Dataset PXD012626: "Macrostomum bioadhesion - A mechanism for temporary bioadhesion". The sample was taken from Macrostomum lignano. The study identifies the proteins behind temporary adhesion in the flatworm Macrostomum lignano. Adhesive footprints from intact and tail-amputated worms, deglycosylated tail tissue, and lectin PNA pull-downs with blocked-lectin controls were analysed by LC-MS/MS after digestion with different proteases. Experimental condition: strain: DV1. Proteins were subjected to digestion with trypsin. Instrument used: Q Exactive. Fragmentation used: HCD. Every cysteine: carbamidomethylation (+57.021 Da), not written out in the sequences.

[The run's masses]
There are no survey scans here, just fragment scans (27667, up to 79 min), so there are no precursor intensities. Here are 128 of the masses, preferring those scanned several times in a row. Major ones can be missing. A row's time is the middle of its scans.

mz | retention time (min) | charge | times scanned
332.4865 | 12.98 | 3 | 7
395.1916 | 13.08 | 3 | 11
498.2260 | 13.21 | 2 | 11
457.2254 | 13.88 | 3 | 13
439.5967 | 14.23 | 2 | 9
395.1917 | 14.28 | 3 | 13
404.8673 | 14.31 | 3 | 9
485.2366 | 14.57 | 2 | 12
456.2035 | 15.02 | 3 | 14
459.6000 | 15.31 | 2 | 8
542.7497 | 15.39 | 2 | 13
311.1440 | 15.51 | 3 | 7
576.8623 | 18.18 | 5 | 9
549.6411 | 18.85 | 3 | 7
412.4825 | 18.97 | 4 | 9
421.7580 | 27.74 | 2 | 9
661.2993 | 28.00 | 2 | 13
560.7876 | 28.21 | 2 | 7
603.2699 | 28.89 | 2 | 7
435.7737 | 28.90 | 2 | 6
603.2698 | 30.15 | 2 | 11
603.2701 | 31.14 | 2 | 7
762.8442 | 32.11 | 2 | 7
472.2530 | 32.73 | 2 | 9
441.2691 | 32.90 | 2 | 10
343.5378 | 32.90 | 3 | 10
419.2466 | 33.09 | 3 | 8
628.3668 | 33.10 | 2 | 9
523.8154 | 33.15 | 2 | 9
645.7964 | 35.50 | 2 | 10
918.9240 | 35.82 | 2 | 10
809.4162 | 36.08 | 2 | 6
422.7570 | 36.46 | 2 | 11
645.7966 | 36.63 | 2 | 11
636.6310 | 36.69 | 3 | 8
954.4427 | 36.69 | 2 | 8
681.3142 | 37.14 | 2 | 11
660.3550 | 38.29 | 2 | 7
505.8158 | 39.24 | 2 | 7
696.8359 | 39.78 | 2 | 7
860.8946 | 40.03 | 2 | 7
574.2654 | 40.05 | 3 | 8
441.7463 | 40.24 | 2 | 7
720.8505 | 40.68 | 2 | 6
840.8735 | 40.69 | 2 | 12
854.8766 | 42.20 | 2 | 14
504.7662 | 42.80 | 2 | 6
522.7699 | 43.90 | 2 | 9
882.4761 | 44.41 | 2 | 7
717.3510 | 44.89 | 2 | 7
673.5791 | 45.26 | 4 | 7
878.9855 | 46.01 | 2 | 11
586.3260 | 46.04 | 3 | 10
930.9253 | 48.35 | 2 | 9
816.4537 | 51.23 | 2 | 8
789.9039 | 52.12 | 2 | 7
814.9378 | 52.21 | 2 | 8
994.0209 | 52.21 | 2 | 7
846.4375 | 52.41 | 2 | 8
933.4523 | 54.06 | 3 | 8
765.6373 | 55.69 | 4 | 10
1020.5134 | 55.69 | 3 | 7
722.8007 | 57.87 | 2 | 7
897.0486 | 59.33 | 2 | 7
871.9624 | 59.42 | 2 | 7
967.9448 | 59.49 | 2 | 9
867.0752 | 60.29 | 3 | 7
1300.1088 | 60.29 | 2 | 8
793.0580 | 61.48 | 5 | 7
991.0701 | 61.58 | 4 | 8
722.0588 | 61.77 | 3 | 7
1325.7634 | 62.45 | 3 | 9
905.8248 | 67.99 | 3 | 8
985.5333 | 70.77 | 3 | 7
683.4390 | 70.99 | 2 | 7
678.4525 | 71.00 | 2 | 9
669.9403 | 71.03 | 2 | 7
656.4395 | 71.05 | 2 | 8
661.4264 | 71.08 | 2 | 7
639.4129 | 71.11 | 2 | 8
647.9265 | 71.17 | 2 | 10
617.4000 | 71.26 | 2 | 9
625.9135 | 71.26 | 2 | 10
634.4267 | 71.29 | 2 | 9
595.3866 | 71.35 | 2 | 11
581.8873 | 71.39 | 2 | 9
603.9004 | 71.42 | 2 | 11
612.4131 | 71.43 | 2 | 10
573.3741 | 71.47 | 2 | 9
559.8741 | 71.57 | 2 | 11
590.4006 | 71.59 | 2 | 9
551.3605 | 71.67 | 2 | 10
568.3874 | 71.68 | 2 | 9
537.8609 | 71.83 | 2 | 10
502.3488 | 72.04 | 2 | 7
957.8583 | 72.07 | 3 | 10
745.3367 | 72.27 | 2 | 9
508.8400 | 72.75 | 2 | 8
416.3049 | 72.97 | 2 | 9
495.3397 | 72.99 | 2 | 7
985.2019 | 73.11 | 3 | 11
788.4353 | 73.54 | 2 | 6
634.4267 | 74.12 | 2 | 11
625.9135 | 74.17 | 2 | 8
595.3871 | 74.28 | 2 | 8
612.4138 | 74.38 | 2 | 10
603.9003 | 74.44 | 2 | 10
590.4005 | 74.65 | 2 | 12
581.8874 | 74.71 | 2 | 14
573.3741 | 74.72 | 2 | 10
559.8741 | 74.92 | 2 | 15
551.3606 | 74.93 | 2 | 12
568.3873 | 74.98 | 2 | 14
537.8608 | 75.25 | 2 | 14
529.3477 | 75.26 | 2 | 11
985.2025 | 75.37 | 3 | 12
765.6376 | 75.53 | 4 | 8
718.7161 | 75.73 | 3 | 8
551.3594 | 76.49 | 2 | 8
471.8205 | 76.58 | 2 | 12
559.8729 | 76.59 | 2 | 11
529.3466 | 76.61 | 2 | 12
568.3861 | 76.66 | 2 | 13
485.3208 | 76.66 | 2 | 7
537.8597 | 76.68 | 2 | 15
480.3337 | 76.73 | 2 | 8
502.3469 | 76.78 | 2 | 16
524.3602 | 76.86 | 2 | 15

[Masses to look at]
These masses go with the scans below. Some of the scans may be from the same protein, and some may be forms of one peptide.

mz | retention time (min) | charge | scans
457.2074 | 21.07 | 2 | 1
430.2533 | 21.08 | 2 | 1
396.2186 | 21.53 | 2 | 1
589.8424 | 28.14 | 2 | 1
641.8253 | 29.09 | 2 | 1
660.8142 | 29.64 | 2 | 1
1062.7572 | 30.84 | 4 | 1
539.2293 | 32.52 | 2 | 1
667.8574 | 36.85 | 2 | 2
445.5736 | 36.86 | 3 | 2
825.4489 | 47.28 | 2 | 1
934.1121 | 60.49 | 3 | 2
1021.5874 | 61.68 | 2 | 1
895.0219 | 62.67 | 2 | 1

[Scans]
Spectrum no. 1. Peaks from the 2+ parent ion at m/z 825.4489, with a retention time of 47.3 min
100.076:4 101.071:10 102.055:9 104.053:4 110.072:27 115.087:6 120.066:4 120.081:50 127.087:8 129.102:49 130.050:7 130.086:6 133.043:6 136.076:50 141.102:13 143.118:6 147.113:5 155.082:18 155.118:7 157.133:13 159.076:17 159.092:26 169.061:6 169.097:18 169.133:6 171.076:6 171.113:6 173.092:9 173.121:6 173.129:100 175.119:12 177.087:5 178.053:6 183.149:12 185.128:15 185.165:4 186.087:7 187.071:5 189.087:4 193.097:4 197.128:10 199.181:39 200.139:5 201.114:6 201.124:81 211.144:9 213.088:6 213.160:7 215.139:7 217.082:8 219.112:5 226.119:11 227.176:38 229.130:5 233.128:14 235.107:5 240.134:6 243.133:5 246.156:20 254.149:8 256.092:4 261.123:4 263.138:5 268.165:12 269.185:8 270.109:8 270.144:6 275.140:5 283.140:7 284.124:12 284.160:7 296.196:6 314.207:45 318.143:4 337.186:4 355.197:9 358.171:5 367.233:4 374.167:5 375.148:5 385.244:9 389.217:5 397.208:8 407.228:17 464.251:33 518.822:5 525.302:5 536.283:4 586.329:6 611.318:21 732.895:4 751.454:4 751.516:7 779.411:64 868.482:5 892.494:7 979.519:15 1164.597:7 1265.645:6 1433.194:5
Sequence: SLLATGQSLPAFGPYK
Probability correct: 99%
Lower-ranked matches: none
From: Dihydropyrimidine dehydrogenase [NADP(+)] (BOX15_Mlig007577g1, A0A267EV57)
Peak labels: {"147.113": "y1", "407.228": "y3", "464.251": "y4", "611.318": "y5", "779.411": "y7", "892.494": "y8", "979.519": "y9", "1164.597": "y11", "1265.645": "y12", "201.124": "b2", "314.207": "b3", "385.244": "b4", "129.102": "y1-H2O", "130.086": "y1-NH3", "389.217": "y3-H2O", "296.196": "b3-H2O", "367.233": "b4-H2O", "525.302": "b6-H2O", "173.129": "a2", "127.087": "int(GP-CO)", "141.102": "int(PA-CO)", "155.082": "int(GP)", "157.133": "int(LA-CO)", "159.076": "int(TG)", "169.097": "int(PA)", "173.092": "int(AT)", "183.149": "int(LP-CO)", "185.128": "int(LA)", "186.087": "int(GQ)", "199.181": "int(LL-CO)", "211.144": "int(LP)", "219.112": "int(AF)", "227.176": "int(LL)", "233.128": "int(PY-CO)", "261.123": "int(PY)", "318.143": "int(GPY)", "358.171": "int(ATGQ)", "374.167": "int(TGQS)", "101.071": "Q immonium", "120.081": "F immonium", "136.076": "Y immonium"}

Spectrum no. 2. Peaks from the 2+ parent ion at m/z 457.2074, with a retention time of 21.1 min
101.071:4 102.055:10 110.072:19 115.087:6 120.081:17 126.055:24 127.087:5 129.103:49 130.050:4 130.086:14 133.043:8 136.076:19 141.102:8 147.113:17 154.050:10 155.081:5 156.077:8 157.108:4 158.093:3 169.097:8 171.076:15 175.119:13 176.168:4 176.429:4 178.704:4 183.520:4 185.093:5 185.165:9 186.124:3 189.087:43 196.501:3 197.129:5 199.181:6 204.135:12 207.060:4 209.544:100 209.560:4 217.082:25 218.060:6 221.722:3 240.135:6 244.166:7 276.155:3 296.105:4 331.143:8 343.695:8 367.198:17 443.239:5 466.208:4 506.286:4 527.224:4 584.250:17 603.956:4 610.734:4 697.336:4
Sequence: SEIGCYGK
Probability correct: 99%
Lower-ranked matches: none
From: DUF3421 domain-containing protein (A0A1I8HE36)
Peak labels: {"147.113": "y1", "204.135": "y2", "367.198": "y3", "527.224": "y4", "584.250": "y5", "697.336": "y6", "217.082": "b2", "129.103": "y1-H2O", "130.086": "y1-NH3", "186.124": "y2-H2O", "189.087": "a2", "331.143": "int(IGC)", "102.055": "E immonium", "133.043": "C(cam) immonium", "136.076": "Y immonium"}

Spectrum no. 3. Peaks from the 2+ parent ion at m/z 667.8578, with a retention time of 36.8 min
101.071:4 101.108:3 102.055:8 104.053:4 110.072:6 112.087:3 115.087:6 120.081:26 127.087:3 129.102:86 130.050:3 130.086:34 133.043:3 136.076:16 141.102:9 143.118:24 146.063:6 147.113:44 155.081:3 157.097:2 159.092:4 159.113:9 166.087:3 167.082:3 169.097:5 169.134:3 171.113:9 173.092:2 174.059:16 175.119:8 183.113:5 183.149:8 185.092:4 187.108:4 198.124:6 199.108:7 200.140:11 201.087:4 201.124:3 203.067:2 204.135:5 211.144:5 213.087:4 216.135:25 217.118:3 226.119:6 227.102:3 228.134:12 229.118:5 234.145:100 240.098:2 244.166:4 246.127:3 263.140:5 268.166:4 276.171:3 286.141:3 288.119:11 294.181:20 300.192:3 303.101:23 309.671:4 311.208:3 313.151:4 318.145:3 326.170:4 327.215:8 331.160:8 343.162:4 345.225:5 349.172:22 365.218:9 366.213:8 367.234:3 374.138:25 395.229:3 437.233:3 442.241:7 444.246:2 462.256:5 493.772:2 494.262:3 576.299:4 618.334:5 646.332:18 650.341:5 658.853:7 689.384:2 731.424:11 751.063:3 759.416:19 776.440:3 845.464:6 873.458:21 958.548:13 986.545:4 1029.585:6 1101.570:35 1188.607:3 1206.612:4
Sequence: GIRDGFLNLDSK
Probability correct: 99%
Lower-ranked matches: none
From: PPM-type phosphatase domain-containing protein (BOX15_Mlig005651g1, A0A267G927)
Peak labels: {"147.113": "y1", "234.145": "y2", "349.172": "y3", "462.256": "y4", "576.299": "y5", "689.384": "y6", "171.113": "b2", "327.215": "b3", "442.241": "b4", "646.332": "b6", "759.416": "b7", "873.458": "b8", "437.233": "b8 2+", "986.545": "b9", "493.772": "b9 2+", "1101.570": "b10", "1188.607": "b11", "129.102": "y1-H2O", "130.086": "y1-NH3", "216.135": "y2-H2O", "217.118": "y2-NH3", "331.160": "y3-H2O", "444.246": "y4-H2O", "143.118": "a2", "618.334": "a6", "731.424": "a7", "845.464": "a8", "958.548": "a9", "658.853": "p-H2O 2+", "200.140": "int(LN-CO)", "201.124": "int(LD-CO)", "203.067": "int(DS)", "228.134": "int(LN)", "229.118": "int(LD)", "343.162": "int(NLD)", "101.108": "K immonium", "112.087": "R-NH3 immonium", "120.081": "F immonium"}

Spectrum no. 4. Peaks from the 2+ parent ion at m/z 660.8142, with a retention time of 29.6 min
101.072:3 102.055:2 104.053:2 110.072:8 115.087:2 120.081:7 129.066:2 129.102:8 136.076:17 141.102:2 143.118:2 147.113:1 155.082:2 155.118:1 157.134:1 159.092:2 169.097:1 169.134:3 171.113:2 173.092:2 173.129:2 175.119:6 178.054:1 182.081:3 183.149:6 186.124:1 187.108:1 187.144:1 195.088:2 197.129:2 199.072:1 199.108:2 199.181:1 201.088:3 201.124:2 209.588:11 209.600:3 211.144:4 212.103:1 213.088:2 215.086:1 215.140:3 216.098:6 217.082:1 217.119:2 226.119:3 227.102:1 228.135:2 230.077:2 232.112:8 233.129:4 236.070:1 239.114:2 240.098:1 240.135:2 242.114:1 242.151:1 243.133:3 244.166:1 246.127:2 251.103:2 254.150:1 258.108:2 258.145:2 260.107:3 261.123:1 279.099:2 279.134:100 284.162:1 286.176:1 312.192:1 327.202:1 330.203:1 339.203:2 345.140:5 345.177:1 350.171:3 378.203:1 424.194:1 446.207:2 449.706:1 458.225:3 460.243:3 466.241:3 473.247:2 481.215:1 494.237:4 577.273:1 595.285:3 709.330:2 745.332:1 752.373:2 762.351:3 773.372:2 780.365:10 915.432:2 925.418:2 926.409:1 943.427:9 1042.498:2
Sequence: VAEGHTNAYVPY
Probability correct: 99%
Lower-ranked matches: none
From: DUF3421 domain-containing protein (A0A1I8HE36)
Peak labels: {"182.081": "y1", "279.134": "y2", "378.203": "y3", "171.113": "b2", "494.237": "b5", "595.285": "b6", "709.330": "b7", "780.365": "b8", "943.427": "b9", "1042.498": "b10", "261.123": "y2-H2O", "577.273": "b6-H2O", "762.351": "b8-H2O", "925.418": "b9-H2O", "926.409": "b9-NH3", "143.118": "a2", "466.241": "a5", "752.373": "a8", "915.432": "a9", "169.134": "int(VP-CO)", "173.092": "int(AE-CO)", "195.088": "int(GH)", "197.129": "int(VP)", "201.088": "int(AE)", "216.098": "int(TN)", "239.114": "int(HT)", "240.098": "int(AEG-H2O)", "258.108": "int(AEG)", "424.194": "int(HTNA)", "102.055": "E immonium", "110.072": "H immonium", "136.076": "Y immonium"}

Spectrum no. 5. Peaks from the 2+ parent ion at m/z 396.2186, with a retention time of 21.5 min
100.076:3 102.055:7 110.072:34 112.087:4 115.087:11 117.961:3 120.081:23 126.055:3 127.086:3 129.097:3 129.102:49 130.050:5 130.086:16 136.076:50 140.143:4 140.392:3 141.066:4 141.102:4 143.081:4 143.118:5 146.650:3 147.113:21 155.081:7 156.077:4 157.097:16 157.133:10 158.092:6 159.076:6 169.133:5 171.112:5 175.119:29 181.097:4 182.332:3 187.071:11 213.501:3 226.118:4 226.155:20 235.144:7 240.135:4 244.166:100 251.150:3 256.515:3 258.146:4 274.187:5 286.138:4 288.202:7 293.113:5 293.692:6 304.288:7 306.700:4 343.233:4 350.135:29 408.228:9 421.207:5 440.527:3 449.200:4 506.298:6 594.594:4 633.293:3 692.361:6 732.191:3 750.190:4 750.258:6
Sequence: VGEYVPK
Probability correct: 99%
Lower-ranked matches: none
From: Dihydropyrimidine dehydrogenase [NADP(+)] (BOX15_Mlig007577g1, A0A267EV57)
Peak labels: {"147.113": "y1", "244.166": "y2", "343.233": "y3", "506.298": "y4", "692.361": "y6", "157.097": "b2", "286.138": "b3", "449.200": "b4", "130.086": "y1-NH3", "226.155": "y2-H2O", "129.102": "a2", "258.146": "a3", "421.207": "a4", "159.076": "int(GE-CO)", "187.071": "int(GE)", "293.113": "int(EY)", "350.135": "int(GEY)", "102.055": "E immonium", "136.076": "Y immonium"}

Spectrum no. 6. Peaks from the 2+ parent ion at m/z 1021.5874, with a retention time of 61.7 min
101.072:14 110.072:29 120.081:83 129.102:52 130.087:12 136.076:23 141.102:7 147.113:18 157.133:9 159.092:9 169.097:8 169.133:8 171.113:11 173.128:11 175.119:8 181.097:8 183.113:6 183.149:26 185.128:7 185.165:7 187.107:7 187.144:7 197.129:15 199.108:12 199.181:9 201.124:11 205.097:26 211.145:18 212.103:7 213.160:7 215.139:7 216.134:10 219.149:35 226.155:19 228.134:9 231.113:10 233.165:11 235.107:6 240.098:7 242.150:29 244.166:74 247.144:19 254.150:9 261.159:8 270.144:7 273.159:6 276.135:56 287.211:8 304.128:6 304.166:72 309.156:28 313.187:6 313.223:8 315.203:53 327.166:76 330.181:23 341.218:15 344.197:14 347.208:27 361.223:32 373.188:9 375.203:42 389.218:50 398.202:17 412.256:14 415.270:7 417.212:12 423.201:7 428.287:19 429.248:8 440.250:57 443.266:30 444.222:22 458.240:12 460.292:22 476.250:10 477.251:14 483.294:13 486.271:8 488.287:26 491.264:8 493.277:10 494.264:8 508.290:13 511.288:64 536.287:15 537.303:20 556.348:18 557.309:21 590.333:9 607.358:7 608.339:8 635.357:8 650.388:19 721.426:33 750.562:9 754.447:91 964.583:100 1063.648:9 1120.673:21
Sequence: VFGALFSSLGVPIPTQIAPK
Probability correct: 99%
Lower-ranked matches: none
From: J domain-containing protein (A0A1I8GAN9)
Peak labels: {"147.113": "y1", "244.166": "y2", "315.203": "y3", "428.287": "y4", "556.348": "y5", "754.447": "y7", "964.583": "y9", "1063.648": "y10", "1120.673": "y11", "247.144": "b2", "304.166": "b3", "375.203": "b4", "488.287": "b5", "635.357": "b6", "129.102": "y1-H2O", "130.087": "y1-NH3", "226.155": "y2-H2O", "219.149": "a2", "347.208": "a4", "460.292": "a5", "607.358": "a6", "242.150": "int(GAL)", "254.150": "int(GVP)", "276.135": "int(FGA)", "309.156": "int(PTQ-H2O)", "313.187": "int(QIA)", "327.166": "int(PTQ)", "389.218": "int(FGAL)", "440.250": "int(IPTQ)", "511.288": "int(PTQIA)", "537.303": "int(PIPTQ)", "608.339": "int(PTQIAP)", "650.388": "int(PIPTQI)", "101.072": "Q immonium", "120.081": "F immonium"}

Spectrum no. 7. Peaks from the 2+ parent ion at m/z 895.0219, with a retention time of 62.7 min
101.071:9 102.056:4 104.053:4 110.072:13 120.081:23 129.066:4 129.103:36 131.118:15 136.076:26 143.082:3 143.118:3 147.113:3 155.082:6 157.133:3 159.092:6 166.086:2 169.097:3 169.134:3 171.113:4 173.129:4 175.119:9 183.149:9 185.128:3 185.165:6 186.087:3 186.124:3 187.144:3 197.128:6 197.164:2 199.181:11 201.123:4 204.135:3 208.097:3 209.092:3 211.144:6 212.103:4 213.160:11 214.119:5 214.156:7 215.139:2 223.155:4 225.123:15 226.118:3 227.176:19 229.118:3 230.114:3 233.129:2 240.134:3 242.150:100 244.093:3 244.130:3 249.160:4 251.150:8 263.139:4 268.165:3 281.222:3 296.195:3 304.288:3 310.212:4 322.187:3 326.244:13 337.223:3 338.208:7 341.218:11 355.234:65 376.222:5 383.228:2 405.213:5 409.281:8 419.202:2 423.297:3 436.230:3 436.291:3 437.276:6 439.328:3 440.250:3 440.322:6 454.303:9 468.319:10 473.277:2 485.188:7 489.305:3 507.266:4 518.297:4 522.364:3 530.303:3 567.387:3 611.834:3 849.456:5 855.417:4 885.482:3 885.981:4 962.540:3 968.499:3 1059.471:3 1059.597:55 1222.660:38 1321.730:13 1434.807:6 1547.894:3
Sequence: LQLLVYPITQLANFR
Probability correct: 99%
Lower-ranked matches: none
From: Alpha/beta hydrolase fold-3 domain-containing protein (BOX15_Mlig009214g1, A0A267DMB4)
Peak labels: {"175.119": "y1", "322.187": "y2", "436.230": "y3", "507.266": "y4", "849.456": "y7", "962.540": "y8", "1059.597": "y9", "530.303": "y9 2+", "1222.660": "y10", "611.834": "y10 2+", "1321.730": "y11", "1434.807": "y12", "1547.894": "y13", "242.150": "b2", "355.234": "b3", "468.319": "b4", "567.387": "b5", "419.202": "y3-NH3", "225.123": "b2-NH3", "337.223": "b3-H2O", "338.208": "b3-NH3", "214.156": "a2", "440.322": "a4", "157.133": "int(LA-CO)", "183.149": "int(PI-CO)", "185.128": "int(LA)", "185.165": "int(LV-CO)", "186.087": "int(AN)", "187.144": "int(IT-CO)", "197.128": "int(IT-H2O)", "199.181": "int(LL-CO)", "211.144": "int(PI)", "212.103": "int(TQ-H2O)", "213.160": "int(LV)", "215.139": "int(IT)", "227.176": "int(LL)", "230.114": "int(TQ)", "263.139": "int(VY)", "326.244": "int(LLV)", "376.222": "int(LVY)", "440.250": "int(PITQ)", "454.303": "int(QLLV)", "473.277": "int(LVYP)", "489.305": "int(LLVY)", "101.071": "Q immonium", "120.081": "F immonium", "136.076": "Y immonium"}

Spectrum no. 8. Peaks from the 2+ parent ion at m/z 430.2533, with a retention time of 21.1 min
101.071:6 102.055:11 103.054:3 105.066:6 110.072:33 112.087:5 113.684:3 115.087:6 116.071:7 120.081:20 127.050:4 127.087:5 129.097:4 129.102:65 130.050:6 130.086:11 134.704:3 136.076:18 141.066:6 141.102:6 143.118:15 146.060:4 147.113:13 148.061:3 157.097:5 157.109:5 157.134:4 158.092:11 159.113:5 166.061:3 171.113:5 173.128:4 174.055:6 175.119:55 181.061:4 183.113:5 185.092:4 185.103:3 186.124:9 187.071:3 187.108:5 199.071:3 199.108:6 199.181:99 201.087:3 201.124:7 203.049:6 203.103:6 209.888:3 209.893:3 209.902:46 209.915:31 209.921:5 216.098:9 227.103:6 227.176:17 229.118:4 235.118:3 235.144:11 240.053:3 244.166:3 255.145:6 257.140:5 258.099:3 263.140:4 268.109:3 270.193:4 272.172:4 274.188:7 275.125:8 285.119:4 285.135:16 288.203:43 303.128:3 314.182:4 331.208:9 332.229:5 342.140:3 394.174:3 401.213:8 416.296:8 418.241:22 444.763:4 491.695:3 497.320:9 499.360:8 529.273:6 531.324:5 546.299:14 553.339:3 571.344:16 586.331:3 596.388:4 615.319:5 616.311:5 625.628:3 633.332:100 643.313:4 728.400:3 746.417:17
Sequence: LLSQSGVR
Probability correct: 99%
Lower-ranked matches: none
From: Large ribosomal subunit protein eL36 (A0A1I8FA66)
Peak labels: {"175.119": "y1", "274.188": "y2", "331.208": "y3", "418.241": "y4", "546.299": "y5", "633.332": "y6", "746.417": "y7", "227.176": "b2", "157.109": "y1-H2O", "158.092": "y1-NH3", "314.182": "y3-NH3", "401.213": "y4-NH3", "529.273": "y5-NH3", "615.319": "y6-H2O", "616.311": "y6-NH3", "728.400": "y7-H2O", "199.181": "a2", "285.119": "int(SQS-H2O)", "303.128": "int(SQS)", "101.071": "Q immonium", "112.087": "R-NH3 immonium"}

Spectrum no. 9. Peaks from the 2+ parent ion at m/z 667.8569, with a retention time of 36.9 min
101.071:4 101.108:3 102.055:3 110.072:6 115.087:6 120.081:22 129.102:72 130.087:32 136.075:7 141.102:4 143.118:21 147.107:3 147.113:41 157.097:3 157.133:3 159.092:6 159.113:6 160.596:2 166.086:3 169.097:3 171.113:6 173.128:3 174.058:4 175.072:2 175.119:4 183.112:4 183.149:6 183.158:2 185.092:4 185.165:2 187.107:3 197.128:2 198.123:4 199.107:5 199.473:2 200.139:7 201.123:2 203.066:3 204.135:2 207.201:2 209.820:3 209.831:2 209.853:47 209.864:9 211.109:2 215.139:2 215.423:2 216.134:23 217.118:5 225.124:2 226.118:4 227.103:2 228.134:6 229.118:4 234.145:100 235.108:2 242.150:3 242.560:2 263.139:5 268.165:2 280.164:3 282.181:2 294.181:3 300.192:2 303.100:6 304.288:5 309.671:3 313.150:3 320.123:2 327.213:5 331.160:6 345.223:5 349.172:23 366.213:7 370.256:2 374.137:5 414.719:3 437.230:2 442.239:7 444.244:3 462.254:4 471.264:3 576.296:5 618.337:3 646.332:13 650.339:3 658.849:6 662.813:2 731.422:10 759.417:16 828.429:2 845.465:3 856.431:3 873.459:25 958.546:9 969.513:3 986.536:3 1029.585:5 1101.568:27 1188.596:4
The same precursor as scan 3 and at about the same time. Recurring here: that scan's b9, b10, b11, y1, y2, y3, y4 and y5.
Sequence: GIRDGFLNLDSK
Probability correct: 99%
Lower-ranked matches: none
From: PPM-type phosphatase domain-containing protein (BOX15_Mlig005651g1, A0A267G927)
Peak labels: {"147.113": "y1", "234.145": "y2", "349.172": "y3", "462.254": "y4", "576.296": "y5", "171.113": "b2", "327.213": "b3", "442.239": "b4", "646.332": "b6", "759.417": "b7", "873.459": "b8", "437.230": "b8 2+", "986.536": "b9", "1101.568": "b10", "1188.596": "b11", "129.102": "y1-H2O", "130.087": "y1-NH3", "216.134": "y2-H2O", "217.118": "y2-NH3", "331.160": "y3-H2O", "444.244": "y4-H2O", "856.431": "b8-NH3", "969.513": "b9-NH3", "143.118": "a2", "618.337": "a6", "731.422": "a7", "845.465": "a8", "958.546": "a9", "658.849": "p-H2O 2+", "175.072": "int(DS-CO)", "200.139": "int(LN-CO)", "201.123": "int(LD-CO)", "203.066": "int(DS)", "228.134": "int(LN)", "229.118": "int(LD)", "320.123": "int(DGF)", "101.108": "K immonium", "120.081": "F immonium"}

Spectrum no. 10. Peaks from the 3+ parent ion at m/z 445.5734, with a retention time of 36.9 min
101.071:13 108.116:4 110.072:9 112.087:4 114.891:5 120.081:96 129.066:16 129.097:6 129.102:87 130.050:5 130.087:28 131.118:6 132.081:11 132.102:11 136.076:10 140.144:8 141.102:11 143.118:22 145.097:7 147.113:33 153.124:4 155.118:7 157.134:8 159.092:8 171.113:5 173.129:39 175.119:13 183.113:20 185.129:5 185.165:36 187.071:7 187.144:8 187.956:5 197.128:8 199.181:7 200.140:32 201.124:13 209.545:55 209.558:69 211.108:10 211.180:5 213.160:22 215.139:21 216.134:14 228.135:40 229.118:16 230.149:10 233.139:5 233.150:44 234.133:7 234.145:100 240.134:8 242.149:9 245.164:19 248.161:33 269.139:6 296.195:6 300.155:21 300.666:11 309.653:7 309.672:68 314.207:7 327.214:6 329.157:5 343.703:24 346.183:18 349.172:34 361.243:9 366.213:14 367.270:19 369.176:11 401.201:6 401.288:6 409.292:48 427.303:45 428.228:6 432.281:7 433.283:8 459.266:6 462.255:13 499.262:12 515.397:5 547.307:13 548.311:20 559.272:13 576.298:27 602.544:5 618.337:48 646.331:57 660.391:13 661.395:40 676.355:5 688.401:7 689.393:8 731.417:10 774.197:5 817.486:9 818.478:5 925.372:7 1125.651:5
Same neutral mass as scan 9, at another charge and at about the same time. Shared peaks include that scan's b2, b3, b6, y1, y2, y3, y4 and y5.
Sequence: GIRDGFLNLDSK
Probability correct: 99%
Lower-ranked matches: none
From: PPM-type phosphatase domain-containing protein (BOX15_Mlig005651g1, A0A267G927)
Peak labels: {"147.113": "y1", "234.145": "y2", "349.172": "y3", "462.255": "y4", "576.298": "y5", "171.113": "b2", "327.214": "b3", "499.262": "b5", "646.331": "b6", "129.102": "y1-H2O", "130.087": "y1-NH3", "216.134": "y2-H2O", "559.272": "y5-NH3", "428.228": "b8-H2O 2+", "143.118": "a2", "618.337": "a6", "329.157": "int(RDG)", "112.087": "R-NH3 immonium", "120.081": "F immonium"}
Likely also present: AGVLDALTK (2+, m/z 444.26): b2 129.066, b3 228.135, y2 248.161, y3 361.243, y4 432.281, y5 547.307, y6 660.391

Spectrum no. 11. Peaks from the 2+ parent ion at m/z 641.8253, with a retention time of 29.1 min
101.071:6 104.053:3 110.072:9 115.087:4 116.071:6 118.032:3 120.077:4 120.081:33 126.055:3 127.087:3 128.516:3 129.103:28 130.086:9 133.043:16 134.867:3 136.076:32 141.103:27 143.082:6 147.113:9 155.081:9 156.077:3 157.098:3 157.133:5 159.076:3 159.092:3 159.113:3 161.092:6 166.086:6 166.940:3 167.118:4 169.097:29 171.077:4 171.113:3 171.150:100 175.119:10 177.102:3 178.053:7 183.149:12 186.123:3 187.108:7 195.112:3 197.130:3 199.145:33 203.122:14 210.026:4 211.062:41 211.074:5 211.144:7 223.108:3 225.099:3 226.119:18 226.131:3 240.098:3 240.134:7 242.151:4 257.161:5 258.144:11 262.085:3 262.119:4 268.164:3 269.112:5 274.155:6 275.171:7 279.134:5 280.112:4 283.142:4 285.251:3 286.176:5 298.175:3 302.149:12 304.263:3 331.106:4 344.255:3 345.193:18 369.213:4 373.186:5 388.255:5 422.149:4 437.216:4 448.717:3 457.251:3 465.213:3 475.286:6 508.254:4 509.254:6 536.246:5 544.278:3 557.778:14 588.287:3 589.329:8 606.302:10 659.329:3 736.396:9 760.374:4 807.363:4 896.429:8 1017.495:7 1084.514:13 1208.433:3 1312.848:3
Sequence: VVSTCFNSLQK
Probability correct: 99%
Lower-ranked matches: none
From: VWFA domain-containing protein (A0A1I8GR33)
Peak labels: {"147.113": "y1", "275.171": "y2", "388.255": "y3", "475.286": "y4", "589.329": "y5", "736.396": "y6", "896.429": "y7", "448.717": "y7 2+", "1084.514": "y9", "199.145": "b2", "286.176": "b3", "129.103": "y1-H2O", "130.086": "y1-NH3", "257.161": "y2-H2O", "258.144": "y2-NH3", "268.164": "b3-H2O", "369.213": "b4-H2O", "171.150": "a2", "422.149": "int(CFN)", "101.071": "Q immonium", "120.081": "F immonium", "133.043": "C(cam) immonium"}

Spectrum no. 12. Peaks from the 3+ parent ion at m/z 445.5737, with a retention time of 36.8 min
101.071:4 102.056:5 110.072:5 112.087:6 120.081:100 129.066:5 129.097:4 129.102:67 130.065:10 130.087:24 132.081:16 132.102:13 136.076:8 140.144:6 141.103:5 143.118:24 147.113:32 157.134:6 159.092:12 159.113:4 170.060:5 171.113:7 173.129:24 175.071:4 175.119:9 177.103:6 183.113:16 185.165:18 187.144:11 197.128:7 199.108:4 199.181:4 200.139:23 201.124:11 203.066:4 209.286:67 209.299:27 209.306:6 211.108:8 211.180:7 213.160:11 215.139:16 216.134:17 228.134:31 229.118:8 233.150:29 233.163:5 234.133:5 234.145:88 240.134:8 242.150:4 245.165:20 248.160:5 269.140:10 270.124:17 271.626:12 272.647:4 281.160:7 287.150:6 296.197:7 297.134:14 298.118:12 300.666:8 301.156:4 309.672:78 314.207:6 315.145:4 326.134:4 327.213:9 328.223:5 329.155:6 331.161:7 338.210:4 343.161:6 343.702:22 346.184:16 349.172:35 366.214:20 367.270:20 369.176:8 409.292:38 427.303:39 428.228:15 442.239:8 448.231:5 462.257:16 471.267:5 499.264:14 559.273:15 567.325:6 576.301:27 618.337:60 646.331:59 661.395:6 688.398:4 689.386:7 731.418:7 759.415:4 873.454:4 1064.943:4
Same neutral mass as scan 9, at another charge and at about the same time. Shared peaks include that scan's b6, b7, b8, y1, y2, y3, y4 and y5.
Sequence: GIRDGFLNLDSK
Probability correct: 99%
Lower-ranked matches: none
From: PPM-type phosphatase domain-containing protein (BOX15_Mlig005651g1, A0A267G927)
Peak labels: {"147.113": "y1", "234.145": "y2", "349.172": "y3", "462.257": "y4", "576.301": "y5", "689.386": "y6", "171.113": "b2", "327.213": "b3", "442.239": "b4", "499.264": "b5", "646.331": "b6", "759.415": "b7", "873.454": "b8", "129.102": "y1-H2O", "130.087": "y1-NH3", "216.134": "y2-H2O", "331.161": "y3-H2O", "559.273": "y5-NH3", "428.228": "b8-H2O 2+", "143.118": "a2", "471.267": "a5", "618.337": "a6", "731.418": "a7", "329.155": "int(RDG)", "343.161": "int(NLD)", "112.087": "R-NH3 immonium", "120.081": "F immonium"}

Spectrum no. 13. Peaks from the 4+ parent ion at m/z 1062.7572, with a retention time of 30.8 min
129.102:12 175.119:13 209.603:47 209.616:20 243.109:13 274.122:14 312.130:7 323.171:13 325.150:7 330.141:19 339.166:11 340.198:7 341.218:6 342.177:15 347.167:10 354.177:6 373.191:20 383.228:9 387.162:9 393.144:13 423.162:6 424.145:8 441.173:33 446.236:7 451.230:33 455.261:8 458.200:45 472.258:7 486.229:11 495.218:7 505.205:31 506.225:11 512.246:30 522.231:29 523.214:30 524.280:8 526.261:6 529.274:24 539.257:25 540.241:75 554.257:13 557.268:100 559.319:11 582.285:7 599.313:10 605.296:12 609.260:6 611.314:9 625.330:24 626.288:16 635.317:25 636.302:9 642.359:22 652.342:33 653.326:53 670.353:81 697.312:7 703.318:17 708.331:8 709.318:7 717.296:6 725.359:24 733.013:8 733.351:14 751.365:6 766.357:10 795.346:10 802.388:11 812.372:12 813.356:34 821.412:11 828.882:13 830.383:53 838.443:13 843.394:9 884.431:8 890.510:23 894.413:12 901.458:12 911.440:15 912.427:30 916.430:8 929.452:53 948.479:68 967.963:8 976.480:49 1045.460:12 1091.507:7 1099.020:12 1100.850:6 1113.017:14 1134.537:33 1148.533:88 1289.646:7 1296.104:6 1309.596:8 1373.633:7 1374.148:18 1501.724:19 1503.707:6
Sequence: unassigned

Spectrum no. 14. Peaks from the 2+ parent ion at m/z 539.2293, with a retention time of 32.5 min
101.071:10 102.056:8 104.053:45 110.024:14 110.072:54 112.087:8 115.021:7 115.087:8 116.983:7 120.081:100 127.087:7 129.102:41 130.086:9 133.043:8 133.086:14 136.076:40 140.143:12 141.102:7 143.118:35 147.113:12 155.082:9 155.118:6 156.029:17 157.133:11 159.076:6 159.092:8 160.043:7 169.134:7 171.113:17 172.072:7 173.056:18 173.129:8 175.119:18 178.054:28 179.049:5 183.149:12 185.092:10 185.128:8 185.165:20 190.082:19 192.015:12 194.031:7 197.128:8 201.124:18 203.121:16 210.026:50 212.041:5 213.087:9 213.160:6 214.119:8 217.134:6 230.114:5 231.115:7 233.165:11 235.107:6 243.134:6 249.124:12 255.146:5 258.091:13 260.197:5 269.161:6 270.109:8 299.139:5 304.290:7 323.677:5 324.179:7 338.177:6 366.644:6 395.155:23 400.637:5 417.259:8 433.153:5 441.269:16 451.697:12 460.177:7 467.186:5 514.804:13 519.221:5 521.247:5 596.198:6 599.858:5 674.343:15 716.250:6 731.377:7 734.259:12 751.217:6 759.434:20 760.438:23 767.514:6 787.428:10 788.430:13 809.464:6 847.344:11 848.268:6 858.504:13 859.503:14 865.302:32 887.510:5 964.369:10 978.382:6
Sequence: no peptide assigned

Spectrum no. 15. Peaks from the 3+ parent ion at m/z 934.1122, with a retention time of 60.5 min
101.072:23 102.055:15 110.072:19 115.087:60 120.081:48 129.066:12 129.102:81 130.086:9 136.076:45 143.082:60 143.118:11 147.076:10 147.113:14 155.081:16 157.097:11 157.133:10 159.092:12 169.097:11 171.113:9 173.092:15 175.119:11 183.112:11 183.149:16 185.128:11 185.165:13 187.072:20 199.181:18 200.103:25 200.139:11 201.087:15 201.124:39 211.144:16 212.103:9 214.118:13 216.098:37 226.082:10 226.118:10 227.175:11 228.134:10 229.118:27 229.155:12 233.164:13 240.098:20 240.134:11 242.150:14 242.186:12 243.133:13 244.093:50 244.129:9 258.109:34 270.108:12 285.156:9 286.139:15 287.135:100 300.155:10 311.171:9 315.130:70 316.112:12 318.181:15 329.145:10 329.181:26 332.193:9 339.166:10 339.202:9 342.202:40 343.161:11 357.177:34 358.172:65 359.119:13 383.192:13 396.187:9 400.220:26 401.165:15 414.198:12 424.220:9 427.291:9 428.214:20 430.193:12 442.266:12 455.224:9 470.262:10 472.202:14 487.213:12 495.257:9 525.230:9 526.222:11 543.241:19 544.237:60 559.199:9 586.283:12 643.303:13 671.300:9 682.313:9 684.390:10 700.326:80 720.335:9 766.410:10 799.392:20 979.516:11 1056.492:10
Sequence: no reliable match

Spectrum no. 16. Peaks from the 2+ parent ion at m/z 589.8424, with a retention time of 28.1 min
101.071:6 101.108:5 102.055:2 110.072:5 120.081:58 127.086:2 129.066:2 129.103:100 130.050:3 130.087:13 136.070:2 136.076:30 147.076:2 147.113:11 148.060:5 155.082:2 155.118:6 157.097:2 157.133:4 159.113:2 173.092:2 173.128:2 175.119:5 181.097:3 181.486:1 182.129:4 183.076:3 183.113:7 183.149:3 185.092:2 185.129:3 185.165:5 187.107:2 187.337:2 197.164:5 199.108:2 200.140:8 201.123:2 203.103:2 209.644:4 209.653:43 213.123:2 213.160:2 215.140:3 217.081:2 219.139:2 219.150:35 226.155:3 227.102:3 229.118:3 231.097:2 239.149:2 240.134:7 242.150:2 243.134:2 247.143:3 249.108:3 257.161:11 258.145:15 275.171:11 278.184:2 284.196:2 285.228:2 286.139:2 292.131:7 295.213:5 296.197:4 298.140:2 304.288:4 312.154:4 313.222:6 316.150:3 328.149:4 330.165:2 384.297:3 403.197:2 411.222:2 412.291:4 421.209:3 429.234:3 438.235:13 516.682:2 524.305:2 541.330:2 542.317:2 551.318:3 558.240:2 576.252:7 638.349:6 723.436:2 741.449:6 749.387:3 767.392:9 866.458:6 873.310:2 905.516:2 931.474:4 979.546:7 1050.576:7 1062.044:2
Sequence: KALVESLYQK
Probability correct: 99%
Lower-ranked matches: none
From: PPM-type phosphatase domain-containing protein (BOX15_Mlig005651g1, A0A267G927)
Peak labels: {"147.113": "y1", "275.171": "y2", "438.235": "y3", "551.318": "y4", "638.349": "y5", "767.392": "y6", "866.458": "y7", "979.546": "y8", "1050.576": "y9", "200.140": "b2", "313.222": "b3", "412.291": "b4", "541.330": "b5", "741.449": "b7", "129.103": "y1-H2O", "130.087": "y1-NH3", "257.161": "y2-H2O", "258.145": "y2-NH3", "421.209": "y3-NH3", "749.387": "y6-H2O", "182.129": "b2-H2O", "183.113": "b2-NH3", "295.213": "b3-H2O", "296.197": "b3-NH3", "524.305": "b5-NH3", "723.436": "b7-H2O", "101.108": "a1", "285.228": "a3", "384.297": "a4", "284.196": "int(ALV)", "298.140": "int(VES-H2O)", "312.154": "int(ESL-H2O)", "316.150": "int(VES)", "330.165": "int(ESL)", "429.234": "int(LVES)", "101.071": "Q immonium", "102.055": "E immonium", "136.076": "Y immonium"}

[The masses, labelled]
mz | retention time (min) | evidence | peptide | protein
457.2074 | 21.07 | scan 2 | SEIGCYGK | DUF3421 domain-containing protein (A0A1I8HE36)
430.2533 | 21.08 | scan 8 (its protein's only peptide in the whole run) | LLSQSGVR | Large ribosomal subunit protein eL36 (A0A1I8FA66) (rests on one peptide)
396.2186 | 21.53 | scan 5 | VGEYVPK | Dihydropyrimidine dehydrogenase [NADP(+)] (A0A267EV57)
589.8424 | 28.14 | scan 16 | KALVESLYQK | PPM-type phosphatase domain-containing protein (A0A267G927)
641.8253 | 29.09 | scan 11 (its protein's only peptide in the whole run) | VVSTCFNSLQK | VWFA domain-containing protein (A0A1I8GR33) (rests on one peptide)
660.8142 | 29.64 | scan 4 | VAEGHTNAYVPY | DUF3421 domain-containing protein (A0A1I8HE36)
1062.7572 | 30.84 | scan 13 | not assigned | -
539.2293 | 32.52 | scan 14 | not assigned | -
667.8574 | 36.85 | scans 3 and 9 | GIRDGFLNLDSK | PPM-type phosphatase domain-containing protein (A0A267G927)
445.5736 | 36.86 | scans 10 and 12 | GIRDGFLNLDSK | PPM-type phosphatase domain-containing protein (A0A267G927)
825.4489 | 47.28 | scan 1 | SLLATGQSLPAFGPYK | Dihydropyrimidine dehydrogenase [NADP(+)] (A0A267EV57)
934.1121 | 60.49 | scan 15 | not assigned | -
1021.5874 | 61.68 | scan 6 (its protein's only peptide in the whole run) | VFGALFSSLGVPIPTQIAPK | J domain-containing protein (A0A1I8GAN9) (rests on one peptide)
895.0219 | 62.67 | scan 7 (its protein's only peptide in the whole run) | LQLLVYPITQLANFR | Alpha/beta hydrolase fold-3 domain-containing protein (A0A267DMB4) (rests on one peptide)

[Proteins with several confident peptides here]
- Scans 1 and 5: 2 peptides of Dihydropyrimidine dehydrogenase [NADP(+)] (BOX15_Mlig007577g1, A0A267EV57). These scans cover residues 873-888 and 1015-1021 of its 1046 residues.
- Scans 2 and 4: 2 peptides of DUF3421 domain-containing protein (A0A1I8HE36). These scans cover residues 53-64 and 80-87 of its 159 residues.
- Scans 3, 9, 10, 12 and 16: 2 peptides of PPM-type phosphatase domain-containing protein (BOX15_Mlig005651g1, A0A267G927). These scans cover residues 102-113 and 355-364 of its 373 residues.